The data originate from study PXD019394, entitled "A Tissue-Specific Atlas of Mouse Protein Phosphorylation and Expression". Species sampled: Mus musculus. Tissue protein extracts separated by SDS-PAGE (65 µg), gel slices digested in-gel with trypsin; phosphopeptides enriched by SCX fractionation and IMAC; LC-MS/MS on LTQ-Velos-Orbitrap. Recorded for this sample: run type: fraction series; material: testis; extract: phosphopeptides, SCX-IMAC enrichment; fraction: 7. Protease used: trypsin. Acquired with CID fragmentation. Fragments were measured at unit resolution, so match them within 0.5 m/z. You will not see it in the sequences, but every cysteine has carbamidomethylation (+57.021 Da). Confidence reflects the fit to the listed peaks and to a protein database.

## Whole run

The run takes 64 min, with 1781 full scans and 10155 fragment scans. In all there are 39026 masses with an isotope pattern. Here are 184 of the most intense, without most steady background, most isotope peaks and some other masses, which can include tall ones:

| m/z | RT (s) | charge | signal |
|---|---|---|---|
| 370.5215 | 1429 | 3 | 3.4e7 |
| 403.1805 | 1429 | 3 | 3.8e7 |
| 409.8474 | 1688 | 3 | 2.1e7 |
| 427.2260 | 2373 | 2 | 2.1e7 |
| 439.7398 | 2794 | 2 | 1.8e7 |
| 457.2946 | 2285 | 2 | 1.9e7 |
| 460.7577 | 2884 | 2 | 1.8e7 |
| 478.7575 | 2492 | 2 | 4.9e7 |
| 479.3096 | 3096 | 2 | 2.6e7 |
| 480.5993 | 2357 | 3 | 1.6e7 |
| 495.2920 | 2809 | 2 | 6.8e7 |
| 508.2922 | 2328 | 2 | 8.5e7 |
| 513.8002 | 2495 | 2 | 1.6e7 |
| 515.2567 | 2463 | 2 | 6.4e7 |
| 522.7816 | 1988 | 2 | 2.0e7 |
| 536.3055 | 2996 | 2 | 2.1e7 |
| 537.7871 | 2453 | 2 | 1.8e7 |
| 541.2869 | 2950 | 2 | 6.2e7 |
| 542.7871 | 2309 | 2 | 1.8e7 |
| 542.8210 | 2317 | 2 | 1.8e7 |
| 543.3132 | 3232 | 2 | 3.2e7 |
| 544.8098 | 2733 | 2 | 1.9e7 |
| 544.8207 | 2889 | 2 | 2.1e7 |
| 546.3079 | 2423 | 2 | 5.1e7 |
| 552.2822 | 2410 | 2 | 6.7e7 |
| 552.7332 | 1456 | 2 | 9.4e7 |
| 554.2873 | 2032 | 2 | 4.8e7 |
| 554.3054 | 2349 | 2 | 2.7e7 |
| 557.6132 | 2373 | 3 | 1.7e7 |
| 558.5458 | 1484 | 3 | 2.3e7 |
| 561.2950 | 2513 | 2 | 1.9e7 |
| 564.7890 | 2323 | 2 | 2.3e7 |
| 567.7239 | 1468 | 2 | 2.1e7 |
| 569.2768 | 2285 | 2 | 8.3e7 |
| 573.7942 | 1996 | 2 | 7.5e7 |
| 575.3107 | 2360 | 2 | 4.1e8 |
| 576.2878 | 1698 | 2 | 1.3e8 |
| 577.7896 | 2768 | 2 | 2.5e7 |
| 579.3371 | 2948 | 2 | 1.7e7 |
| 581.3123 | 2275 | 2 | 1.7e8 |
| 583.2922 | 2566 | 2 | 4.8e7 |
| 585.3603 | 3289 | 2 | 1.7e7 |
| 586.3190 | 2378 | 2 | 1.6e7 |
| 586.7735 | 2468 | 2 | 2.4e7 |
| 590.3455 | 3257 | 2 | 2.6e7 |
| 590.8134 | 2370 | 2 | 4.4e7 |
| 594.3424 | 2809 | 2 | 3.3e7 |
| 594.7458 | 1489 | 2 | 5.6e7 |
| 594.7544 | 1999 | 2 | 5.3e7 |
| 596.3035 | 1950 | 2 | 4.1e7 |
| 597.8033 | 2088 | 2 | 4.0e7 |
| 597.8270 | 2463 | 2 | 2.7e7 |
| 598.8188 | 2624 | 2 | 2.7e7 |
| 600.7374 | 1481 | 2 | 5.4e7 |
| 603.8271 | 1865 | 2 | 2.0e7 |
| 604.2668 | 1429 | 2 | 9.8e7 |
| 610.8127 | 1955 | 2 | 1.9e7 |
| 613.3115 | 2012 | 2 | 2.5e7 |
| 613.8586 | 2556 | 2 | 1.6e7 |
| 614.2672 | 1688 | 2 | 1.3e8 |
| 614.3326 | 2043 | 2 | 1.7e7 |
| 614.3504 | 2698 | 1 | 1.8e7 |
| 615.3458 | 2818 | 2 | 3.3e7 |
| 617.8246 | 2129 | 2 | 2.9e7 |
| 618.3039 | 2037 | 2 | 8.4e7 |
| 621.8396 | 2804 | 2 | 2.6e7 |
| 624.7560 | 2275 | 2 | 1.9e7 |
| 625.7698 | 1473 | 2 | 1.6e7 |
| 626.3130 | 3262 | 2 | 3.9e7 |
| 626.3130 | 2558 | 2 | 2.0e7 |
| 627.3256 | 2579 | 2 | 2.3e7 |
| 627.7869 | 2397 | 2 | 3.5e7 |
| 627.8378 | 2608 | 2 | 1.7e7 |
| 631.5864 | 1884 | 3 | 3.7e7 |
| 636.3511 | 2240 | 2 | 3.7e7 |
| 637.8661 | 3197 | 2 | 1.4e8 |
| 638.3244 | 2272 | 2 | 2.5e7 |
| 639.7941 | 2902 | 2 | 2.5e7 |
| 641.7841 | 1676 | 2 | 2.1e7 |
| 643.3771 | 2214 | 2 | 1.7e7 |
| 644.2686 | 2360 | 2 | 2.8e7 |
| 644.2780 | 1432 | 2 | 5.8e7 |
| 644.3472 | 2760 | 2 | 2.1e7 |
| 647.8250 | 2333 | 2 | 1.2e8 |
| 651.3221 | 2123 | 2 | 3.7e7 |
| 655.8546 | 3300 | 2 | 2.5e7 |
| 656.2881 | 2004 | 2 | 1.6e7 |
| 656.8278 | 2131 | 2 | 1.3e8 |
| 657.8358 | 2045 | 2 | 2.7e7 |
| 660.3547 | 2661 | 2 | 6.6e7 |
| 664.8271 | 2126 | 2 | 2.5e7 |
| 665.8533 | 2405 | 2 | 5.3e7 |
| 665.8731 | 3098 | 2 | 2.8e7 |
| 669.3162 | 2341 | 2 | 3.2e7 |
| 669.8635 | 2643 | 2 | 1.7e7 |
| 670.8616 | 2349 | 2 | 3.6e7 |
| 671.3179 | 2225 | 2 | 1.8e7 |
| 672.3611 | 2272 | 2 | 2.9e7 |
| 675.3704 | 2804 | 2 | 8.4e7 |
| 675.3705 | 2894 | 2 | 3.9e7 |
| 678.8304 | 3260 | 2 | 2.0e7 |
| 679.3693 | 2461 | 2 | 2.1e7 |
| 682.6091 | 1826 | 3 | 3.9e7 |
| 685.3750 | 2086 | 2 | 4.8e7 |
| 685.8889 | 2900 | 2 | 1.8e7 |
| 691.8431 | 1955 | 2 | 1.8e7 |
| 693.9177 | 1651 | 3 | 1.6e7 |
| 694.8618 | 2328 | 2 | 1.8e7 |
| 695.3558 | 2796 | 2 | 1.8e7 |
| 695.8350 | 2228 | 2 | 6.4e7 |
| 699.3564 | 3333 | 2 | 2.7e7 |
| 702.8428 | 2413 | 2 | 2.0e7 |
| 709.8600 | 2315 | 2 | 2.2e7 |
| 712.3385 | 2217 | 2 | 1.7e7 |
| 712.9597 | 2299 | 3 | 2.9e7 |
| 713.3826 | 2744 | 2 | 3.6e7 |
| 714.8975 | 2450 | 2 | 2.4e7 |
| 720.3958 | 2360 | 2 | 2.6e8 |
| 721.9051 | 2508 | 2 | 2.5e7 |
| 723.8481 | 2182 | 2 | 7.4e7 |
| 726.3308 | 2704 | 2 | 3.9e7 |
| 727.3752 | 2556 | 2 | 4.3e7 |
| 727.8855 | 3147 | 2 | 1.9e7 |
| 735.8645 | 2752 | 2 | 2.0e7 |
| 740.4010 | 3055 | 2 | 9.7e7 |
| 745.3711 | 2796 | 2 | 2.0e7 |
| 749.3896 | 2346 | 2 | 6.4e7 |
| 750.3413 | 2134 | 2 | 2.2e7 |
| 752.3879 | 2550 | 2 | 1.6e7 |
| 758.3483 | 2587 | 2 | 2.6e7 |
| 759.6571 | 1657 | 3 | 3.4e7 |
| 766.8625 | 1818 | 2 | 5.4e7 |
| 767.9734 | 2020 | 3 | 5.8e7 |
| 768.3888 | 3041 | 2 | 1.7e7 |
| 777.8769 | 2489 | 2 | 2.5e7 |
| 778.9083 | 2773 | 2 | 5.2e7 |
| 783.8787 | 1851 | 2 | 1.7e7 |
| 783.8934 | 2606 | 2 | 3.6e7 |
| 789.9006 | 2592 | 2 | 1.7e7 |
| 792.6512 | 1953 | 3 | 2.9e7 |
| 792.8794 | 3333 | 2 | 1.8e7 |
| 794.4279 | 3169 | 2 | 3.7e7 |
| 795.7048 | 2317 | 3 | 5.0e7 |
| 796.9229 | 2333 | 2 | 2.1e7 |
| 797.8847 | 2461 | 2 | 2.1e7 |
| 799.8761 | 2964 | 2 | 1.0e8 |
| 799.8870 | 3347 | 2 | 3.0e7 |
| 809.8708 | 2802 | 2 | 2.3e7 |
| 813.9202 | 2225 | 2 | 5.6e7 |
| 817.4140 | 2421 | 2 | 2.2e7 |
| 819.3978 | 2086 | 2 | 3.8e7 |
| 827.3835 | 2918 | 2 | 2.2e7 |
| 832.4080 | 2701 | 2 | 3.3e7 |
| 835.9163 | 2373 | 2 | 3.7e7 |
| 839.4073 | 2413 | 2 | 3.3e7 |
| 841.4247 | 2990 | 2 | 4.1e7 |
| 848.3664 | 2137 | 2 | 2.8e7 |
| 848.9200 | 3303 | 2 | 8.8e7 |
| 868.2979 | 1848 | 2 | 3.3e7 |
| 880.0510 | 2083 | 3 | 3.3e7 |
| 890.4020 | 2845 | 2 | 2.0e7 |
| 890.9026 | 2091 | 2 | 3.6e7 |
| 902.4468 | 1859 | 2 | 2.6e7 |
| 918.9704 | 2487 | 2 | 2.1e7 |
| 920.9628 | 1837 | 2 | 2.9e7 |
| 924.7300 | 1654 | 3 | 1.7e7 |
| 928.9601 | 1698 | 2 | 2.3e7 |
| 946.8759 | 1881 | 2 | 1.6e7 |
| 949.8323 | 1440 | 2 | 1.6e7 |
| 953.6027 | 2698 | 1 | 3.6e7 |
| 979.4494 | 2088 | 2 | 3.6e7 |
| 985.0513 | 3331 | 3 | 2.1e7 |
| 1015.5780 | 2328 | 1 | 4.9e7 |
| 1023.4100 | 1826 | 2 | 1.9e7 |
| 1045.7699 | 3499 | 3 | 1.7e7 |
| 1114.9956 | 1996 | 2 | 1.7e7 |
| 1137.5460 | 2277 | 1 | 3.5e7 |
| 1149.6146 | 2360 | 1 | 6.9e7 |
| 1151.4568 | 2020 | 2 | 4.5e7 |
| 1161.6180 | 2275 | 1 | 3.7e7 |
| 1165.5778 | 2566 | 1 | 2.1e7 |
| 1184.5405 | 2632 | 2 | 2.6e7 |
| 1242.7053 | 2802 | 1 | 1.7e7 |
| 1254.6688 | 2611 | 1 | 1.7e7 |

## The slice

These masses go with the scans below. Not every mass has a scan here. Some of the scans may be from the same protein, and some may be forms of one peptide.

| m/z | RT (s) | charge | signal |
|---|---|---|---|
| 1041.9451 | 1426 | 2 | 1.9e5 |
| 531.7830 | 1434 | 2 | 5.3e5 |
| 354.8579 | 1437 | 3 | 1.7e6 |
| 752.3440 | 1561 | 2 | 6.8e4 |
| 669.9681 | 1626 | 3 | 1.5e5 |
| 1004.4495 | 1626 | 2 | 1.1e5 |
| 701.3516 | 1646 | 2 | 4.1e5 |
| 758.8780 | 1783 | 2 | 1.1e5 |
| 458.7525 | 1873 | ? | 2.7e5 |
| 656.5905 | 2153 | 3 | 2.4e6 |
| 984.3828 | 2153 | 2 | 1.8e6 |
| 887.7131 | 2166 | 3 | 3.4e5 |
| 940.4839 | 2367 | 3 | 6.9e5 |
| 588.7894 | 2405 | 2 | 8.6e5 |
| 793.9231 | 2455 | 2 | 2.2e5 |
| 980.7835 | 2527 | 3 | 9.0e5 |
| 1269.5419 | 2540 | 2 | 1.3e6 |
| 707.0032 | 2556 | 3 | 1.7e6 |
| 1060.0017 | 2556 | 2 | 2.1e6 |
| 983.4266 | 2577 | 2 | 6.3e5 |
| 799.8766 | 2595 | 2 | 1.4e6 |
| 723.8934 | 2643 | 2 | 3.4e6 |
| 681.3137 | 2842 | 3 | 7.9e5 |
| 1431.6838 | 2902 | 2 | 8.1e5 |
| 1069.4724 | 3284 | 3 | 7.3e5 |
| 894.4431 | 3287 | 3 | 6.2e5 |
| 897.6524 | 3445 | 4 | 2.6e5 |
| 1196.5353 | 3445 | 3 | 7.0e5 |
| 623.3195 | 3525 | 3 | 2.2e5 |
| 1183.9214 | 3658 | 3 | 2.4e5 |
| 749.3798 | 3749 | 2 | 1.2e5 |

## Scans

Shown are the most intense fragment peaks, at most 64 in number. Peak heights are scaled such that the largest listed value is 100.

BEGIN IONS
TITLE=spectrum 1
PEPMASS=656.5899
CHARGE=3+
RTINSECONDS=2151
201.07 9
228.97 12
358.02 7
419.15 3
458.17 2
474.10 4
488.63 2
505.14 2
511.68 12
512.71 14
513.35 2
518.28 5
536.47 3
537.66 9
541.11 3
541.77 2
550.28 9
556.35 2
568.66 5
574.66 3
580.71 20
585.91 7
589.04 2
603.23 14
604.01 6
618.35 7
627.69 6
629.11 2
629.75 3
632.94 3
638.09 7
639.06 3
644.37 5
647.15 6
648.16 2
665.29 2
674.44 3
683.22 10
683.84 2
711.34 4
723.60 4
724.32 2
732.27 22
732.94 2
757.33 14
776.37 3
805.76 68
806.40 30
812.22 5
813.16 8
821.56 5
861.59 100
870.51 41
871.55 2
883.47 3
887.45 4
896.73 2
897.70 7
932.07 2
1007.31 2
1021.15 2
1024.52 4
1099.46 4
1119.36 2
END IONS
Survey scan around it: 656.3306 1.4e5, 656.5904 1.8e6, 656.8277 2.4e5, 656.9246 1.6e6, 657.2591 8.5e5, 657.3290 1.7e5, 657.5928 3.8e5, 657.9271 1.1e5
Shortlist: {"DLEFCS[+79.9663]TEEEKETDR": 0.90, "DLEFCST[+79.9663]EEEKETDR": 0.05}
The doubt is over which residue is modified.
Fragment annotation under the best match: 518.28 y8++ | 568.66 y9++ | 732.27 y11++ | 805.76 y12++ | 537.66 y12+++ | 870.51 y13++ | 580.71 y13+++ | 228.97 b2 | 358.02 b3 | 505.14 b4 | 665.29 b5 | 603.23 y10-H3PO4++ | 683.22 y11-H3PO4++ | 821.56 y13-H3PO4++ | 861.59 y13-H2O++ | 201.07 a2

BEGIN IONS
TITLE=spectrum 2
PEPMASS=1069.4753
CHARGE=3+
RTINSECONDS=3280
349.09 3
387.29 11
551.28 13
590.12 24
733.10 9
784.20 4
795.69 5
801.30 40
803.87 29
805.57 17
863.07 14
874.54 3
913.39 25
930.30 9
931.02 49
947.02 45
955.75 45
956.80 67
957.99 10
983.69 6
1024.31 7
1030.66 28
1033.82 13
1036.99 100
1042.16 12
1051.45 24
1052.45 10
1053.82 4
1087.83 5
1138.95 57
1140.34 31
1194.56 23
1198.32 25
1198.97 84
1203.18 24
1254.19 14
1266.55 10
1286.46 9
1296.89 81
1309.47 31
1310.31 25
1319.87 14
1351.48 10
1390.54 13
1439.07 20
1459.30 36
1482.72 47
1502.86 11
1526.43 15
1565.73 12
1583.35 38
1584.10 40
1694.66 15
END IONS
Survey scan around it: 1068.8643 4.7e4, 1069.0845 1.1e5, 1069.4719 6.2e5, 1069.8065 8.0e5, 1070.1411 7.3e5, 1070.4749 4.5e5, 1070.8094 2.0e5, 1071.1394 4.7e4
Shortlist: {"[-17.0265]-QDITQLEESIRADTPS[+79.9663]GDEQEPNGALDSK": 0.65, "[-17.0265]-QDITQLEESIRADT[+79.9663]PSGDEQEPNGALDSK": 0.25}
The doubt is over which residue is modified.
Fragment annotation under the best match: 349.09 y3 | 590.12 y6 | 801.30 y8 | 930.30 y9 | 1526.43 y14 | 863.07 y16++ | 955.75 y18++ | 1033.82 y19++ | 1198.97 y22++ | 1319.87 y24++ | 956.80 y26+++ | 1140.34 b10 | 1482.72 b13 | 1138.95 b20++ | 1309.47 b23++ | 784.20 y8-NH3 | 913.39 y9-NH3 | 947.02 y18-H2O++ | 1254.19 y23-H2O++ | 551.28 b5-H2O | 1565.73 b14-H2O | 1194.56 b21-H2O++ | 1203.18 b22-H3PO4++ or b21++ | 1036.99 precursor-H3PO4+++

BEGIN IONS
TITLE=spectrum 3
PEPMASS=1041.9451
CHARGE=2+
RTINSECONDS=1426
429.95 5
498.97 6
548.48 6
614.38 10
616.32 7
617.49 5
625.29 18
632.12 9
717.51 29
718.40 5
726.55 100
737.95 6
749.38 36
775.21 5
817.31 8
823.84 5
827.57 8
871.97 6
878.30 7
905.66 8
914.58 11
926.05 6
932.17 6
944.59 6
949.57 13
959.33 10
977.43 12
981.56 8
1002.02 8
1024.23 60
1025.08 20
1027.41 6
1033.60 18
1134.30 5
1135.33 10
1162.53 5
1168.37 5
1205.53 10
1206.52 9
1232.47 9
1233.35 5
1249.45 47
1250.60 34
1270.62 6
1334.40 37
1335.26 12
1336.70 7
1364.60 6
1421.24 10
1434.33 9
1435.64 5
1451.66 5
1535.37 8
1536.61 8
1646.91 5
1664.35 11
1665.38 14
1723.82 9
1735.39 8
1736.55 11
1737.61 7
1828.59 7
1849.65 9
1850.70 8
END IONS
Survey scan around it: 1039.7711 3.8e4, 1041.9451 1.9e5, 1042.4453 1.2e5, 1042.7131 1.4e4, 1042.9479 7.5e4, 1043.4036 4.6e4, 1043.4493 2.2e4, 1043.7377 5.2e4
Shortlist: {"[+42.0106]-AAASSSDSDSGRAESNEANSK": 0.99}
Fragment annotation: 749.38 y7 | 878.30 y8 | 1162.53 y11 | 1249.45 y12 | 625.29 y12++ | 1364.60 y13 | 1451.66 y14 | 726.55 y14++ | 827.57 y16++ | 914.58 y18++ | 429.95 b5 | 632.12 b7 | 1134.30 b12 | 1205.53 b13 | 1334.40 b14 | 1421.24 b15 | 1535.37 b16 | 1664.35 b17 | 1735.39 b18 | 1849.65 b19 | 932.17 y9-NH3 | 1232.47 y12-NH3 | 616.32 y12-H2O++ | 498.97 b6-H2O | 949.57 y9 or y19++ | 1206.52 b13 iso1 | 1233.35 y12-NH3 iso1 | 1250.60 y12 iso1 | 1335.26 b14 iso1 | 1665.38 b17 iso1 | 1736.55 b18 iso1 | 1850.70 b19 iso1

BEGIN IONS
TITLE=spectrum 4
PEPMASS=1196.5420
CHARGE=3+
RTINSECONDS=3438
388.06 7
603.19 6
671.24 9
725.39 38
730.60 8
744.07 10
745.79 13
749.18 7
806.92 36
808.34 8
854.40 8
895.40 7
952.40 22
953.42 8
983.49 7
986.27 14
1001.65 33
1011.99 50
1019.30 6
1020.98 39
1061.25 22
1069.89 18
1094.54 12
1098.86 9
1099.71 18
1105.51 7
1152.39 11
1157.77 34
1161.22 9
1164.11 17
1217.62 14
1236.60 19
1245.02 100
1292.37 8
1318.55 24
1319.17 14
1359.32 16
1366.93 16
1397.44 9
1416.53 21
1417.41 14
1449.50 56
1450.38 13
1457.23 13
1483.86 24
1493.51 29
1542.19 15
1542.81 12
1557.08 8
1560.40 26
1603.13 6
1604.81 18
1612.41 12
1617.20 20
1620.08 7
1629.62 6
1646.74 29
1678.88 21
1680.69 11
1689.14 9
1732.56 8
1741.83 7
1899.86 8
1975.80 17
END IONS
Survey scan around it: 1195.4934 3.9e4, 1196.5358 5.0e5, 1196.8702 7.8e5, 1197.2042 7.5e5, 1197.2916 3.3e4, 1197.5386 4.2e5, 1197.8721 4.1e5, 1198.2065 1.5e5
Shortlist: {"HLSS[+79.9663]PPGPVFPFNFQNEYPCSTQCLQSGVGR": 0.75, "HLS[+79.9663]SPPGPVFPFNFQNEYPCSTQCLQSGVGR": 0.20}
The doubt is over which residue is modified.
Fragment annotation under the best match: 388.06 y4 | 603.19 y6 | 1105.51 y10 | 1449.50 y13 | 725.39 y13++ | 806.92 y14++ | 1741.83 y15 | 1245.02 y21++ | 1318.55 y22++ | 1416.53 y24++ | 1542.19 y27++ | 952.40 b9 | 1099.71 b10 | 1604.81 b14 | 1732.56 b15 | 1975.80 b17 | 1292.37 b22++ | 1557.08 b26++ | 1678.88 b29++ | 983.49 y17-H2O++ | 1359.32 y23-H2O++ | 854.40 b9-H3PO4 | 1001.65 b10-H3PO4 | 1020.98 b18-H3PO4++ | 1061.25 b18-H2O++ | 671.24 a6 | 1069.89 b18++ or b19-H3PO4++ | 1493.51 b25++ or y26++ | 1617.20 y28-NH3++ or y28-H2O++ | 1164.11 precursor-H3PO4+++ | 953.42 b9 iso1 | 1450.38 y13 iso1

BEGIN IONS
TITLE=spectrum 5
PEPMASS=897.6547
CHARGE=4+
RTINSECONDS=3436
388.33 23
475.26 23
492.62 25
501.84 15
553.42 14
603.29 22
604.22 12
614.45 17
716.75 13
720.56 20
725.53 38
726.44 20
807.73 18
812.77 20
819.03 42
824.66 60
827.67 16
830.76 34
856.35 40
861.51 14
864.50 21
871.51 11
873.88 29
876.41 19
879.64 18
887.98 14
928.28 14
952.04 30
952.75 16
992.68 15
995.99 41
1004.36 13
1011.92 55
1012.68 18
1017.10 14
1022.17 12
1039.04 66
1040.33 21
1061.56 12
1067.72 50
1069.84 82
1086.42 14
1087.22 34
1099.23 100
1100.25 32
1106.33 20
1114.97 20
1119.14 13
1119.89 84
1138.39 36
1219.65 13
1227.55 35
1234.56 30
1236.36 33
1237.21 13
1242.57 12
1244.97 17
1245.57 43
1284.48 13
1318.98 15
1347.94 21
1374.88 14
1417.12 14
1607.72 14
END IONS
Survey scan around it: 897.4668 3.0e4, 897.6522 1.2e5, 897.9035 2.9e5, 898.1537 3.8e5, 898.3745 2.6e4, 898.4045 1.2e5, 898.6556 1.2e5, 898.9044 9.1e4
Shortlist: {"HLSS[+79.9663]PPGPVFPFNFQNEYPCSTQCLQSGVGR": 0.80, "HLS[+79.9663]SPPGPVFPFNFQNEYPCSTQCLQSGVGR": 0.20}
The doubt is over which residue is modified.
Fragment annotation under the best match: 388.33 y4 | 475.26 y5 | 603.29 y6 | 876.41 y8 | 1004.36 y9 | 553.42 y10++ | 725.53 y13++ | 871.51 y15++ | 928.28 y16++ | 992.68 y17++ | 1244.97 y21++ | 1318.98 y22++ | 1417.12 y24++ | 1099.23 b10 | 1069.84 b18++ or b19-H3PO4++ | 1100.25 b10 iso1

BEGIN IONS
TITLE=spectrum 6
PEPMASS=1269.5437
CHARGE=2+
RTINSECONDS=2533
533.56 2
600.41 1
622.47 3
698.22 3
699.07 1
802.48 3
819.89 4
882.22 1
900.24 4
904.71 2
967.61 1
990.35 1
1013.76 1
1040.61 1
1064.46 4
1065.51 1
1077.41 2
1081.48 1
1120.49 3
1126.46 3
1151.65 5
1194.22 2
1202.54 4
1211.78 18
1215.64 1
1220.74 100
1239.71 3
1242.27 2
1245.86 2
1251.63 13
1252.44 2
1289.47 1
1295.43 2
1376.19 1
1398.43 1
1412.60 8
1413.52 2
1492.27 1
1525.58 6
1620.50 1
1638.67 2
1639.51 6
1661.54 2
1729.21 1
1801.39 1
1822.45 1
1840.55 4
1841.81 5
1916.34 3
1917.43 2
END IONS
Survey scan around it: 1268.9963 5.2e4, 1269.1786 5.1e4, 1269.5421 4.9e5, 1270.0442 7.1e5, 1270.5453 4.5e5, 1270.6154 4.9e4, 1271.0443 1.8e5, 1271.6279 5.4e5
Shortlist: {"SLS[+79.9663]KSDSDLLTCSPTEDATMGSR": 0.50, "SLSKS[+79.9663]DSDLLTCSPTEDATMGSR": 0.30, "S[+79.9663]LSKSDSDLLTCSPTEDATMGSR": 0.10}
The doubt is over which residue is modified.
Fragment annotation under the best match: 1064.46 y10 | 1151.65 y11 | 1412.60 y13 | 1525.58 y14 | 1638.67 y15 | 819.89 y15++ | 698.22 b6 | 900.24 b8 | 1126.46 b10 | 1120.49 y21-H3PO4++ | 802.48 b8-H3PO4 | 1289.47 b12-H3PO4 | 1220.74 precursor-H3PO4++ | 699.07 b6 iso1 | 1065.51 y10 iso1 | 1413.52 y13 iso1

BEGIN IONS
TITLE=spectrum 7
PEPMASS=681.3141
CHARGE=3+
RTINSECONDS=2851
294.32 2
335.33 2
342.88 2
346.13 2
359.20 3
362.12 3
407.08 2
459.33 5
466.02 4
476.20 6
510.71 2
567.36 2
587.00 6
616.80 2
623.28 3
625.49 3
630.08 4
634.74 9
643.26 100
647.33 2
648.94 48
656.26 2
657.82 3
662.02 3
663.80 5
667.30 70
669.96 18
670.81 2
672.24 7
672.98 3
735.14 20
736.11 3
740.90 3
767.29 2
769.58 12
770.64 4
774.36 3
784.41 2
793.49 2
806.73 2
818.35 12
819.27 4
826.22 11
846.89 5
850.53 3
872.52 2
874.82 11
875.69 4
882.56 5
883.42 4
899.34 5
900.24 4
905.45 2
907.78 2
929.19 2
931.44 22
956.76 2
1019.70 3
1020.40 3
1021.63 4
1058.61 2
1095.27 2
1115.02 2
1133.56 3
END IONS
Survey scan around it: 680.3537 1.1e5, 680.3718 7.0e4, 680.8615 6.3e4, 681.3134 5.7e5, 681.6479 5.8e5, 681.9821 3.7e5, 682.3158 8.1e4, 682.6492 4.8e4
Shortlist: {"GGGGGGGGSFRGGGGGGGGSFRGGGR via the M+3 peak": 0.50, "anything else": 0.50}
Fragment annotation: 346.13 y4 | 850.53 y9 | 1021.63 y12 | 769.58 b21++ | 643.26 b19-H2O++

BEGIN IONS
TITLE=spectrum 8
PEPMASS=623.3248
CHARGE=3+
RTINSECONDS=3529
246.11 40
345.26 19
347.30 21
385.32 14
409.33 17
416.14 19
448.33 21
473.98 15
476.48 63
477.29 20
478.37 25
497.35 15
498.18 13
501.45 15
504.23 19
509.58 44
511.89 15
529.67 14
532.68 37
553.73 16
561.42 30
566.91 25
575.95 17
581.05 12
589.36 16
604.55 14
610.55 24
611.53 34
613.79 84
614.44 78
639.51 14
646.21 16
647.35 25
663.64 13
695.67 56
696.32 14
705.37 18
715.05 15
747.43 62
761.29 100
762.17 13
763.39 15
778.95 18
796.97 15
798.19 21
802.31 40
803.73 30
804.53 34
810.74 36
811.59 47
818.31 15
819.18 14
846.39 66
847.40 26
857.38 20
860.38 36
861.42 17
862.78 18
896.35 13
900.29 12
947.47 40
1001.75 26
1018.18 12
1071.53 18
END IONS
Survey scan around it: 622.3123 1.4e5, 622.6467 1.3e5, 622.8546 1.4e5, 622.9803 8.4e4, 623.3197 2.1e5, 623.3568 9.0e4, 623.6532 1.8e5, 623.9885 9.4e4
Shortlist: not identified

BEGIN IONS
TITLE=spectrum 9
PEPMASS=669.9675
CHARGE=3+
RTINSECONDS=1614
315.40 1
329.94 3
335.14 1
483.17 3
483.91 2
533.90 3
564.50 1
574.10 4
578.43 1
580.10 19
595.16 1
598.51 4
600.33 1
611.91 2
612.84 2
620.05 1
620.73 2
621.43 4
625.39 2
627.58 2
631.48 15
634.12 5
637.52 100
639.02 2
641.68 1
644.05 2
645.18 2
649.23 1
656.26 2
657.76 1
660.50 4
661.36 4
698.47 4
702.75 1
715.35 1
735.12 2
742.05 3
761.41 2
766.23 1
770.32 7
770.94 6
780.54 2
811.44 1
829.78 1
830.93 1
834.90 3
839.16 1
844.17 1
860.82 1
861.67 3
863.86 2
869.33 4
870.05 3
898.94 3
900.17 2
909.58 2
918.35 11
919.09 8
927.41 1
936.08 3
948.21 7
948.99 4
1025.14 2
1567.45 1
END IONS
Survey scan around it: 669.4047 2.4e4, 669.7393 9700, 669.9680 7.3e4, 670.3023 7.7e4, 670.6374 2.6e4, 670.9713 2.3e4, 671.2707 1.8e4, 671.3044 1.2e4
Shortlist: {"TAS[+79.9663]EGSEAETPEAPKQPAK": 0.95}
Fragment annotation: 483.17 y9++ | 533.90 y10++ | 598.51 y11++ | 634.12 y12++ | 698.47 y13++ | 770.32 y15++ | 834.90 y16++ | 918.35 y17++ | 869.33 y17-H3PO4++ | 580.10 y17-H3PO4+++ | 644.05 b7-H3PO4 | 637.52 precursor-H3PO4+++

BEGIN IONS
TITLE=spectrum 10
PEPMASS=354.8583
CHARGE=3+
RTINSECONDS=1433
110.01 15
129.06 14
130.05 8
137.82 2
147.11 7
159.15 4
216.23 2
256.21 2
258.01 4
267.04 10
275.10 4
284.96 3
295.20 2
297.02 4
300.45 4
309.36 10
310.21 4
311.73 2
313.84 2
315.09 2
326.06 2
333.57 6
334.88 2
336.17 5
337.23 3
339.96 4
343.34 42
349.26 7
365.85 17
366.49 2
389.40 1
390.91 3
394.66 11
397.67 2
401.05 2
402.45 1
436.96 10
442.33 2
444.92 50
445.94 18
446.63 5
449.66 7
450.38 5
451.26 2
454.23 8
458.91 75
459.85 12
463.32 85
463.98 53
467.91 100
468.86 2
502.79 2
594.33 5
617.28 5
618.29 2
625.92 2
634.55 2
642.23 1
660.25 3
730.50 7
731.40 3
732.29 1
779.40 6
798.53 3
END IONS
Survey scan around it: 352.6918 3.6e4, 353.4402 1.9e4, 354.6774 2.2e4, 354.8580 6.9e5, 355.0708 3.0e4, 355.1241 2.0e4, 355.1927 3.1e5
Shortlist: {"HHRGEIWK": 0.99}
Fragment annotation: 147.11 y1 | 394.66 y6++ | 463.32 y7++ | 275.10 b2 | 216.23 b3++ | 617.28 b5 | 309.36 b5++ | 730.50 b6 | 365.85 b6++ | 458.91 b7++ | 129.06 y1-H2O or b2-H2O++ | 110.01 Imm-H | 159.15 Imm-W | 618.29 b5 iso1 | 731.40 b6 iso1

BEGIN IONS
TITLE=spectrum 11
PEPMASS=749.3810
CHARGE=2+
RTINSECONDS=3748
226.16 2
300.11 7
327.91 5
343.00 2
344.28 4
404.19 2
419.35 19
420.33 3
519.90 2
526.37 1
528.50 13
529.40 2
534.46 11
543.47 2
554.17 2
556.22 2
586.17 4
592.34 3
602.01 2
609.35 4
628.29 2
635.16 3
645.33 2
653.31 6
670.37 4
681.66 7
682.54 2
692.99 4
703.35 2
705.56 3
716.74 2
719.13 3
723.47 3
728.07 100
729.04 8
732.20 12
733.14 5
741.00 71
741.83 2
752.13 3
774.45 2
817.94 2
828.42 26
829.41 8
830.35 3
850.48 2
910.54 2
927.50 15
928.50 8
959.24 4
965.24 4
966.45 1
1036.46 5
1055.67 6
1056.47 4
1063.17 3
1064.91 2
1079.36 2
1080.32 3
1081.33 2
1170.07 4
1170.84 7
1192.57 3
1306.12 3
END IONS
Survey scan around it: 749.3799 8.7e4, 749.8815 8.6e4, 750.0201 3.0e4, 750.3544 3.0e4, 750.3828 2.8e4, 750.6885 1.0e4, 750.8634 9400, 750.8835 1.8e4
Shortlist: {"[+43.0058]-ANVDKVFFDLMR": 0.90}
Fragment annotation: 419.35 y3 | 534.46 y4 | 828.42 y6 | 927.50 y7 | 1055.67 y8 | 528.50 y8++ | 1170.84 y9 | 670.37 b6 | 1192.57 b10 | 300.11 a3 | 420.33 y3 iso1 | 829.41 y6 iso1 | 928.50 y7 iso1 | 1056.47 y8 iso1

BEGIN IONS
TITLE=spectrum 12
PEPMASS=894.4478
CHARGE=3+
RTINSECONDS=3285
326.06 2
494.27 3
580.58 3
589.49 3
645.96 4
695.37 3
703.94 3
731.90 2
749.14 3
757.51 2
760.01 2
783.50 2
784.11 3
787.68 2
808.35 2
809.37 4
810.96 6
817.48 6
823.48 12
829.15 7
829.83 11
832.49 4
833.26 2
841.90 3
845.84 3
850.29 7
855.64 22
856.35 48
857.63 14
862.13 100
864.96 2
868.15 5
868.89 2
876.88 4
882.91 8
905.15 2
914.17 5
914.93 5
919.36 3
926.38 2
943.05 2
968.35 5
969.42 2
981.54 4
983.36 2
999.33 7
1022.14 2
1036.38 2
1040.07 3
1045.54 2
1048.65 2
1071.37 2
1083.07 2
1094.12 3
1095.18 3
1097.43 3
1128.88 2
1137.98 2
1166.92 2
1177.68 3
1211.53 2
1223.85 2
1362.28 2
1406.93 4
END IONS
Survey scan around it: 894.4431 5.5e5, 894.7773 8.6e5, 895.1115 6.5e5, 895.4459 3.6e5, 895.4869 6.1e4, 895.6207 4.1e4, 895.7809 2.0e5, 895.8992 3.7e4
Shortlist: {"FSSS[+79.9663]PLRIPGGNIYIS[+79.9663]PLKSPYK": 0.55, "FSS[+79.9663]SPLRIPGGNIYIS[+79.9663]PLKSPYK": 0.25, "FS[+79.9663]SSPLRIPGGNIYIS[+79.9663]PLKSPYK": 0.15}
The doubt is over which residue is modified.
Fragment annotation under the best match: 494.27 y4 | 832.49 y7 | 857.63 y15++ | 914.17 y16++ | 855.64 b7 | 968.35 b8 | 703.94 b13++ | 841.90 b15++ | 589.49 y10-H3PO4++ | 645.96 y11-H3PO4++ | 760.01 y14-H3PO4++ | 864.96 y16-H3PO4++ | 757.51 b7-H3PO4 | 862.13 precursor-H3PO4+++ | 969.42 b8 iso1

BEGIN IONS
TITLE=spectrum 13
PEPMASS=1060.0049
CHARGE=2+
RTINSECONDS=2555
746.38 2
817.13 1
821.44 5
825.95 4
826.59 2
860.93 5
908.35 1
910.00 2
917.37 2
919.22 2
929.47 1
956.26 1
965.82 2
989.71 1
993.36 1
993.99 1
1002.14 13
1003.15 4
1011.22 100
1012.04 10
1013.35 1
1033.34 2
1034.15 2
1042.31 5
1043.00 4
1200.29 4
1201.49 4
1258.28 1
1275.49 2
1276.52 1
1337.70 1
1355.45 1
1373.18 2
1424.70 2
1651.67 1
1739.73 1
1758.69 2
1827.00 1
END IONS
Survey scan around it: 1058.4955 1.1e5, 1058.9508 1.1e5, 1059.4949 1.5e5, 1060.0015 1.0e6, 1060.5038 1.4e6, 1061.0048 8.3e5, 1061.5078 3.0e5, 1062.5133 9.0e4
Shortlist: {"TSLS[+79.9663]PESHPIEDGITLSQK": 0.85, "anything else": 0.15}
Fragment annotation: 746.38 y7 | 1200.29 y11 | 1424.70 y13 | 825.95 y15++ | 965.82 y17++ | 821.44 b8-H3PO4 | 1275.49 b12-H3PO4 | 1011.22 precursor-H3PO4++ | 1276.52 b12-H3PO4 iso1

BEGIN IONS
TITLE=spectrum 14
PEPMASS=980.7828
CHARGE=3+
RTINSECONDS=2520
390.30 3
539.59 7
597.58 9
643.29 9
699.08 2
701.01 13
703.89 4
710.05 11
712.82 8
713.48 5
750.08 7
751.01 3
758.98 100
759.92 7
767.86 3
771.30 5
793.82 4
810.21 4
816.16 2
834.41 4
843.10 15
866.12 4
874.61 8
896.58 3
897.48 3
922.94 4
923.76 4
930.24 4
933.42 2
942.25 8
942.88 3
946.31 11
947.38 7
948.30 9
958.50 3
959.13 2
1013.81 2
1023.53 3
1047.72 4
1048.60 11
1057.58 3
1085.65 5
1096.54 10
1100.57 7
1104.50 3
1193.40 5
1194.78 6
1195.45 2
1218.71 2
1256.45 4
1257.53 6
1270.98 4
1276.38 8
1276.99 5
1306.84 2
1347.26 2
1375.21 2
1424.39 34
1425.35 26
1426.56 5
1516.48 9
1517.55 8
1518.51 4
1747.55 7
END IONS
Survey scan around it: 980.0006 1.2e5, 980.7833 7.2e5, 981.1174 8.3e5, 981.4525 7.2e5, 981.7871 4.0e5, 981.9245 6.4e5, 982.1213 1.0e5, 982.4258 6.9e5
Shortlist: {"ANTLSHFPVECPAPPEPAQSS[+79.9663]PGVSQR": 0.85, "ANTLSHFPVECPAPPEPAQS[+79.9663]SPGVSQR": 0.10}
The doubt is over which residue is modified.
Fragment annotation under the best match: 643.29 y6 | 810.21 y7 | 1193.40 y11 | 597.58 y11++ | 1516.48 y14 | 758.98 y14++ | 843.10 y16++ | 1085.65 y20++ | 771.30 b7 | 1256.45 b11 | 1424.39 b13 | 712.82 b13++ | 1747.55 b16 | 958.50 b18++ | 793.82 y16-H3PO4++ | 1100.57 b21-H3PO4++ | 710.05 y13++ or y14-H3PO4++ | 1096.54 b10 or y10 | 948.30 precursor-H3PO4+++ | 1425.35 b13 iso1 | 1517.55 y14 iso1

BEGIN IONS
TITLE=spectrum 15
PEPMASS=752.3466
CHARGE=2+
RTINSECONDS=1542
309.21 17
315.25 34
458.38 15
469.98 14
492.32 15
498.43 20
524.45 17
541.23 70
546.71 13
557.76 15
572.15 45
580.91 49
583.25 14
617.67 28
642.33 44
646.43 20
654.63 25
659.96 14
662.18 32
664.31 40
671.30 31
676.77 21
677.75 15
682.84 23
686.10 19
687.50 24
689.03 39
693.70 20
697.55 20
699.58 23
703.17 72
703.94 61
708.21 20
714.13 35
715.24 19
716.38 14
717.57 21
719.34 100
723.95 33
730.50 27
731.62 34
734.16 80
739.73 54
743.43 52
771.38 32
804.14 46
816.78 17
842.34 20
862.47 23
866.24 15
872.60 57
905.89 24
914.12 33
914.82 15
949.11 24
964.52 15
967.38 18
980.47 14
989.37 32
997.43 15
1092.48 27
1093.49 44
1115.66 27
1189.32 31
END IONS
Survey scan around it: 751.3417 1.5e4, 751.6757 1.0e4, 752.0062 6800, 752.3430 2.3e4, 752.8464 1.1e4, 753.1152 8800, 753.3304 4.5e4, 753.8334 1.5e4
Shortlist: {"TASEGSEAETPEAPK": 0.90}
Fragment annotation: 315.25 y3 | 541.23 y5 | 642.33 y6 | 771.38 y7 | 842.34 y8 | 662.18 b7 | 1189.32 b12 | 743.43 precursor-H2O++

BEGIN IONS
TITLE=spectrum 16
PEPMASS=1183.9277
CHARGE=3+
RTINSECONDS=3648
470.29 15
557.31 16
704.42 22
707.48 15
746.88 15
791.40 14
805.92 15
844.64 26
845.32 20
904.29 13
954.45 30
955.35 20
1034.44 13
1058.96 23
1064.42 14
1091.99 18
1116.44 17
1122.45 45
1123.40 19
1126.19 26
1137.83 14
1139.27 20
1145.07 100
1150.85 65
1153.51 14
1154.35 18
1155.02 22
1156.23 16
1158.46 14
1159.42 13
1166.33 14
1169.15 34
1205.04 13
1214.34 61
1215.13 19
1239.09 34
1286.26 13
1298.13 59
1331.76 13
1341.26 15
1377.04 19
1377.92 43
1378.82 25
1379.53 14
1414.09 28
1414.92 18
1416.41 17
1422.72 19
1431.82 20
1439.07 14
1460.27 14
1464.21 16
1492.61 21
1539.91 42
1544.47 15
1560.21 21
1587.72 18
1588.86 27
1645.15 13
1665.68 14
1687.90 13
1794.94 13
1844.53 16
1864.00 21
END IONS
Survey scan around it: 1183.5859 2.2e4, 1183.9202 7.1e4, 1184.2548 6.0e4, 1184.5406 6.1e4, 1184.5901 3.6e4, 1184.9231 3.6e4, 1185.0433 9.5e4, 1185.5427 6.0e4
Shortlist: {"KILDPNSGEPAPVLSS[+79.9663]PTPTDLSTFLSFPSPEK via the M+1 peak": 0.50, "KILDPNSGEPAPVLSSPTPTDLS[+79.9663]TFLSFPSPEK via the M+1 peak": 0.10, "KILDPNSGEPAPVLS[+79.9663]SPTPTDLSTFLSFPSPEK via the M+1 peak": 0.10, "KILDPNSGEPAPVLSSPT[+79.9663]PTDLSTFLSFPSPEK via the M+1 peak": 0.10, "anything else": 0.20}
The doubt is over which residue is modified.
Fragment annotation under the best match: 557.31 y5 | 704.42 y6 | 791.40 y7 | 1864.00 y17 | 1214.34 y22++ | 1298.13 y24++ | 470.29 b4 | 954.45 b9 | 1122.45 b11 | 1431.82 b14 | 1539.91 b30-H3PO4++ | 1116.44 y20++ or y21-H3PO4++ | 1150.85 precursor-H3PO4+++ | 955.35 b9 iso1 | 1123.40 b11 iso1

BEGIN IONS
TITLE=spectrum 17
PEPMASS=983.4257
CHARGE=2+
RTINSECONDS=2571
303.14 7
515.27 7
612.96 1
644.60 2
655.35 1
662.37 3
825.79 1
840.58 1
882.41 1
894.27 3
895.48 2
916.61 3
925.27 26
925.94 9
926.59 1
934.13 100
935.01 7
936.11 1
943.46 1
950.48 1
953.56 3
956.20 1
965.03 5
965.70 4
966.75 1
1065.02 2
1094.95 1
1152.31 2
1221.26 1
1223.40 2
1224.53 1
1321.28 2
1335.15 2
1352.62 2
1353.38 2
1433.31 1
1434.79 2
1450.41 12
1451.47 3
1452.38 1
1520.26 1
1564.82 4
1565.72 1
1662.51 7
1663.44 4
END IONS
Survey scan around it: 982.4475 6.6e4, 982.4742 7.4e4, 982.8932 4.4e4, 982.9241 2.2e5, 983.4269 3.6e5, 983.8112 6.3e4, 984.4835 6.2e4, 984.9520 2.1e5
Shortlist: {"NSLMSLS[+79.9663]EEHLEPDQR via the M+1 peak": 0.50, "NSLMS[+79.9663]LSEEHLEPDQR via the M+1 peak": 0.30, "anything else": 0.20}
The doubt is over which residue is modified.
Fragment annotation under the best match: 303.14 y2 | 894.27 y7 | 925.94 y15++ | 1450.41 b12 | 1662.51 b14 | 925.27 b8-NH3 | 1223.40 b11-H3PO4 | 1564.82 b14-H3PO4 | 934.13 precursor-H3PO4++ | 1224.53 b11-H3PO4 iso1 | 1451.47 b12 iso1 | 1565.72 b14-H3PO4 iso1 | 1663.44 b14 iso1

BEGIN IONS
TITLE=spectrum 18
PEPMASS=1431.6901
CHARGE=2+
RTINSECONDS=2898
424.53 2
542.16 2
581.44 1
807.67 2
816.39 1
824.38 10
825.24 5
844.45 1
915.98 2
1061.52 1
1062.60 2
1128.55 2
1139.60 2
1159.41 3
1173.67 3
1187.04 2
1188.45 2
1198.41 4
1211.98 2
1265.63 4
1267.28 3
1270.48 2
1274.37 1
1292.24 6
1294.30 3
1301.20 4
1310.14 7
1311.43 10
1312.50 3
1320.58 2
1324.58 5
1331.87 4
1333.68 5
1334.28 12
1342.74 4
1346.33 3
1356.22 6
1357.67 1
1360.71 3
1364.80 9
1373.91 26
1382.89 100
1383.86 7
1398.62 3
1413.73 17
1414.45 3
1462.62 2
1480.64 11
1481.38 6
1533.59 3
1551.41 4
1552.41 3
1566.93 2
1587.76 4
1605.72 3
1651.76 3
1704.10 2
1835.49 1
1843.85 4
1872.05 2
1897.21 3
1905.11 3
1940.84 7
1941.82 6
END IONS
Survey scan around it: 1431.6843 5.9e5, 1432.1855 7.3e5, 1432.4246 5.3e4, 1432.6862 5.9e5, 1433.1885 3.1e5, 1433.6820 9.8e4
Shortlist: {"KADTTTPTPTAILAPGS[+79.9663]PAS[+79.9663]PPGSLEPK": 0.95}
Fragment annotation: 824.38 y8 | 1159.41 y11 | 1480.64 y14 | 1173.67 y23++ | 816.39 b8 | 1198.41 b12 | 1311.43 b13 | 1872.05 b19 | 1061.52 y11-H3PO4 | 1533.59 y15-H2O | 1566.93 y16-H3PO4 | 1265.63 y25-H2O++ | 1364.80 b14-H2O | 1605.72 b17-H3PO4 | 1940.84 b20-H3PO4 | 1843.85 a19 | 1382.89 precursor-H3PO4++ | 825.24 y8 iso1 | 1312.50 b13 iso1 | 1941.82 b20-H3PO4 iso1

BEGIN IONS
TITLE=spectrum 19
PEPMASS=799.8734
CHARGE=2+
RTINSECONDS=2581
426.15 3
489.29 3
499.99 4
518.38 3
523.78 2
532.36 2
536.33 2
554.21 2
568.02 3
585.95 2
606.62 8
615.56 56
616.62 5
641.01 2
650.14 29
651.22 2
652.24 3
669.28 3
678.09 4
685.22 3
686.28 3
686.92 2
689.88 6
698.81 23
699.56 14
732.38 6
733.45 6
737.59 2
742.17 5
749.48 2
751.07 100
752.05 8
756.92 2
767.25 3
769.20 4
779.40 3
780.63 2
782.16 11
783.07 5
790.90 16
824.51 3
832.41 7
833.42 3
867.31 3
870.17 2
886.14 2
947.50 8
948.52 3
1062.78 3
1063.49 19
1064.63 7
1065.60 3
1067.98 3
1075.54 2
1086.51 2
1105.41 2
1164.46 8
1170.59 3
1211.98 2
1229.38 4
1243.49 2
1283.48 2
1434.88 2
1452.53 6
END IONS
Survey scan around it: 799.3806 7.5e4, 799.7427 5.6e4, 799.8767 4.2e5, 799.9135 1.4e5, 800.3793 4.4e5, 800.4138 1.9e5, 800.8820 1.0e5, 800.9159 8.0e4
Shortlist: {"SDS[+79.9663]PGKDFGPTLGLK": 0.99}
Fragment annotation: 685.22 y7 | 832.41 y8 | 947.50 y9 | 1075.54 y10 | 615.56 y12++ | 698.81 y13++ | 652.24 b6 | 767.25 b7 | 1452.53 b14 | 606.62 y12-H2O++ | 650.14 y13-H3PO4++ | 426.15 b5-H3PO4 | 554.21 b6-H3PO4 | 669.28 b7-H3PO4 | 536.33 b11-H3PO4++ | 751.07 precursor-H3PO4++ | 790.90 precursor-H2O++ | 833.42 y8 iso1 | 948.52 y9 iso1

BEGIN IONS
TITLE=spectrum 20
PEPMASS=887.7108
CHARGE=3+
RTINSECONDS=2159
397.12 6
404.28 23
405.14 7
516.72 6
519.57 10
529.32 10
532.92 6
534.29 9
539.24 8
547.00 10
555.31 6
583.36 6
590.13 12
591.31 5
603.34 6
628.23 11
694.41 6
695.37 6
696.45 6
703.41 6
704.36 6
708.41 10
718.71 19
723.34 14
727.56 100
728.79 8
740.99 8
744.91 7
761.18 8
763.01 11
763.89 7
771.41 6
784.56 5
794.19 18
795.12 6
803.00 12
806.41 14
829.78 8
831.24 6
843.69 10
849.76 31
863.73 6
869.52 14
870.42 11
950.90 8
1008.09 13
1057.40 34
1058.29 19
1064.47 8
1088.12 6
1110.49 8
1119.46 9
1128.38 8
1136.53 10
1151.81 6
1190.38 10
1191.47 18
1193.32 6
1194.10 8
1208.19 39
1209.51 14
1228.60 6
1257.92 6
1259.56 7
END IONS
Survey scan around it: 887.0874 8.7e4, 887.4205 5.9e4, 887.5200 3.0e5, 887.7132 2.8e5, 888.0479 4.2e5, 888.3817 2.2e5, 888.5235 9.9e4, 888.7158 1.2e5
Shortlist: {"S[+79.9663]GHTALNCESAPQGNPELDNVENK": 0.70, "SGHT[+79.9663]ALNCESAPQGNPELDNVENK": 0.30}
The doubt is over which residue is modified.
Fragment annotation under the best match: 603.34 y5 | 831.24 y7 | 1057.40 y9 | 529.32 y9++ | 1228.60 y11 | 727.56 y13++ | 763.01 y14++ | 806.41 y15++ | 950.90 y17++ | 1008.09 y18++ | 1064.47 y19++ | 761.18 b7 | 1208.19 b11 | 803.00 b15++ | 1136.53 b21++ | 1257.92 b23++ | 1110.49 b11-H3PO4 | 1190.38 b11-H2O | 708.41 b13-H2O++ | 1151.81 b22-H3PO4++ | 1058.29 y9 iso1

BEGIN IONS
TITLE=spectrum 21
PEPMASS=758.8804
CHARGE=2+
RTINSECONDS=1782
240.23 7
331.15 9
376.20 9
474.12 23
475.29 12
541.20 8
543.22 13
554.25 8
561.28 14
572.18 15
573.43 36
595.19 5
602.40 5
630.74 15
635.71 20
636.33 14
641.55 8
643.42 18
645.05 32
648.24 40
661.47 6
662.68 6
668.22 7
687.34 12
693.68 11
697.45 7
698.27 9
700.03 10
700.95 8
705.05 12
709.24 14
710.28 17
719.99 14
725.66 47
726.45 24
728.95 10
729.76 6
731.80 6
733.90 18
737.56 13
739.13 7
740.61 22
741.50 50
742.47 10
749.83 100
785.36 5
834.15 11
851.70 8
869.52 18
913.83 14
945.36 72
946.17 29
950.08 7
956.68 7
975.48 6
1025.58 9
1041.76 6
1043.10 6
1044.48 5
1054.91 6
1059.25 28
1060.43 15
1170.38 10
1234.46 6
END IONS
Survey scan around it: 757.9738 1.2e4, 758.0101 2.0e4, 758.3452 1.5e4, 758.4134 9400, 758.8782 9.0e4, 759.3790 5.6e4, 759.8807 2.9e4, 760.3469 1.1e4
Shortlist: {"VETQNPSLSSPETK": 0.99}
Fragment annotation: 474.12 y4 | 561.28 y5 | 648.24 y6 | 945.36 y9 | 1059.25 y10 | 645.05 y12++ | 709.24 y13++ | 572.18 b5 | 869.52 b8 | 543.22 y5-H2O | 554.25 b5-H2O | 739.13 b7-NH3 | 749.83 precursor-H2O++ | 946.17 y9 iso1 | 1060.43 y10 iso1

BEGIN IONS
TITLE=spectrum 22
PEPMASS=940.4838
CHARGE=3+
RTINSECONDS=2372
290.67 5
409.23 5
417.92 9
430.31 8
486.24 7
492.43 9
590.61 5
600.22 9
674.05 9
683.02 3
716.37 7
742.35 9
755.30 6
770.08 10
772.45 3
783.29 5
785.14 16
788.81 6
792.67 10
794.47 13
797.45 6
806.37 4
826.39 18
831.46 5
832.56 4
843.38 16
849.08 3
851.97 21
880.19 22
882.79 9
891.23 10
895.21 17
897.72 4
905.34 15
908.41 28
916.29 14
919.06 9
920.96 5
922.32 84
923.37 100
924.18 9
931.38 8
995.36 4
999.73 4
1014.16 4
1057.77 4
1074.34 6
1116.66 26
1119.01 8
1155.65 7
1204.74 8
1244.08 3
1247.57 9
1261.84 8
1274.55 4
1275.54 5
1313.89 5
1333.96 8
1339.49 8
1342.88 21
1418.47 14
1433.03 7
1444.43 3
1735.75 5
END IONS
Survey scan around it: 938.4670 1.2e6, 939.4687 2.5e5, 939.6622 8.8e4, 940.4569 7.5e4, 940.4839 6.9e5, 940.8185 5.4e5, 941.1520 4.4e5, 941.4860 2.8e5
Shortlist: no confident match

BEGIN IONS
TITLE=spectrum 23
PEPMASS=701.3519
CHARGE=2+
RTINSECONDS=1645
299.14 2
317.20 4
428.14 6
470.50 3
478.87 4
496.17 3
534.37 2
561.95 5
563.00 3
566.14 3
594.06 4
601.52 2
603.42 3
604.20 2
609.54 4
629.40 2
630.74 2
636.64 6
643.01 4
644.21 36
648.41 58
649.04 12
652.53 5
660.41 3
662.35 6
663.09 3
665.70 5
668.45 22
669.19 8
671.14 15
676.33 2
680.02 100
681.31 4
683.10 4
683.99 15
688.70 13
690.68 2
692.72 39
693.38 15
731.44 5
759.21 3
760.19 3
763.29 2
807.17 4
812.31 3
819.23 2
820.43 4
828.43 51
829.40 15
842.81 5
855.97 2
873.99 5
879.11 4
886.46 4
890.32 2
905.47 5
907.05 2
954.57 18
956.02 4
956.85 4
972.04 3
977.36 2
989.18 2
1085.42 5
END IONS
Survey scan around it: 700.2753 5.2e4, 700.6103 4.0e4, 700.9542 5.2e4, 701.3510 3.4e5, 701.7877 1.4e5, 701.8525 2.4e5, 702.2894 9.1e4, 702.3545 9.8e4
Shortlist: {"[+43.0058]-TATEKPGVEEAAR": 0.85, "anything else": 0.15}
Fragment annotation: 731.44 y7 | 828.43 y8 | 671.14 b6 | 692.72 precursor-H2O++ | 829.40 y8 iso1

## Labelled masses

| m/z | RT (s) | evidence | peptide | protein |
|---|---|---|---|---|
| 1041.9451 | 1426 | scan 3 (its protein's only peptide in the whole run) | [+42.0106]-AAASSSDSDSGRAESNEANSK | Bbs1 (rests on one peptide) |
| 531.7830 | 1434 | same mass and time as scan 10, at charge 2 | HHRGEIWK | Tbc1d1 |
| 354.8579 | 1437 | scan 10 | HHRGEIWK | Tbc1d1 |
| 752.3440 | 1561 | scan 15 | TASEGSEAETPEAPK | Larp7 |
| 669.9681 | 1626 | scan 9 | TAS[+79.9663]EGSEAETPEAPKQPAK | Larp7 |
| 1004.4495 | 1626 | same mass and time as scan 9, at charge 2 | TAS[+79.9663]EGSEAETPEAPKQPAK | Larp7 |
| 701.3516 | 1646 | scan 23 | [+43.0058]-TATEKPGVEEAAR | Fdxr |
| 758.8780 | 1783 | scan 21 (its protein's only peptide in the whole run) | VETQNPSLSSPETK | Akap13 (rests on one peptide) |
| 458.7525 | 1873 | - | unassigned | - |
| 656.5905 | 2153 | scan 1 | DLEFCS[+79.9663]TEEEKETDR (site uncertain) | Larp7 |
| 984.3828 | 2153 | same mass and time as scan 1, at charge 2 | DLEFCS[+79.9663]TEEEKETDR (site uncertain) | Larp7 |
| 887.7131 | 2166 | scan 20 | S[+79.9663]GHTALNCESAPQGNPELDNVENK (site uncertain) | Pard3b |
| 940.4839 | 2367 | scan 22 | unassigned | - |
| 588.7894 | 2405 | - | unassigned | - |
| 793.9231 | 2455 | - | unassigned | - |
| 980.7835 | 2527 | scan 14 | ANTLSHFPVECPAPPEPAQSS[+79.9663]PGVSQR (site uncertain) | Tbc1d1 |
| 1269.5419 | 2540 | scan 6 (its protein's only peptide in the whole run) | SLS[+79.9663]KSDSDLLTCSPTEDATMGSR (site uncertain) | Anks1a (rests on one peptide) |
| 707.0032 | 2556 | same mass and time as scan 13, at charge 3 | TSLS[+79.9663]PESHPIEDGITLSQK | Pwwp3a |
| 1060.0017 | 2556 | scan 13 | TSLS[+79.9663]PESHPIEDGITLSQK | Pwwp3a |
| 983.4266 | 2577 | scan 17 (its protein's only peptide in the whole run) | NSLMSLS[+79.9663]EEHLEPDQR via the M+1 peak (uncertain) | Akap13, if the peptide is right (rests on one peptide) |
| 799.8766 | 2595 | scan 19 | SDS[+79.9663]PGKDFGPTLGLK | Pard3b |
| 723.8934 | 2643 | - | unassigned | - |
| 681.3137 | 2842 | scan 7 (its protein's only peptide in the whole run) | GGGGGGGGSFRGGGGGGGGSFRGGGR via the M+3 peak (only a guess) | Gar1, if the peptide is right (rests on one peptide) |
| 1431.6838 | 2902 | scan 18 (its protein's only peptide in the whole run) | KADTTTPTPTAILAPGS[+79.9663]PAS[+79.9663]PPGSLEPK | Brd2 (rests on one peptide) |
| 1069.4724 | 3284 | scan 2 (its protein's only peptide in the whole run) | [-17.0265]-QDITQLEESIRADTPS[+79.9663]GDEQEPNGALDSK (site uncertain) | Srpk1 (rests on one peptide) |
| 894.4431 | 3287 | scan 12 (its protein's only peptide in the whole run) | FSSS[+79.9663]PLRIPGGNIYIS[+79.9663]PLKSPYK (site uncertain) | Rb1 (rests on one peptide) |
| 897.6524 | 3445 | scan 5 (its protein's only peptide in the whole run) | HLSS[+79.9663]PPGPVFPFNFQNEYPCSTQCLQSGVGR (site uncertain) | Predicted gene 11837 (A0A9L6KDP1) (rests on one peptide) |
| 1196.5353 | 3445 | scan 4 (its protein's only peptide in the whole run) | HLSS[+79.9663]PPGPVFPFNFQNEYPCSTQCLQSGVGR (site uncertain) | Predicted gene 11837 (A0A9L6KDP1) (rests on one peptide) |
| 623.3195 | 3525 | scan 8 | unassigned | - |
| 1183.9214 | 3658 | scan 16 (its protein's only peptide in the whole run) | KILDPNSGEPAPVLSS[+79.9663]PTPTDLSTFLSFPSPEK via the M+1 peak (site uncertain) | Rangap1 (rests on one peptide) |
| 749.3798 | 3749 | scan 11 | [+43.0058]-ANVDKVFFDLMR | Ralb (or a close relative) |

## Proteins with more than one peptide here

- Scans 1, 9 and 15: 3 peptides of La-related protein 7 (Larp7, Q05CL8). These scans cover residues 251-269 and 329-343 of its 570 residues.
- Scans 10 and 14: 2 peptides of TBC1 domain family member 1 (Tbc1d1, Q60949). These scans cover residues 588-614 and 891-898 of its 1255 residues.
- Scans 19 and 20: 2 peptides of Partitioning defective 3 homolog B (Pard3b, Q9CSB4). These scans cover residues 728-742 and 807-830 of its 1203 residues.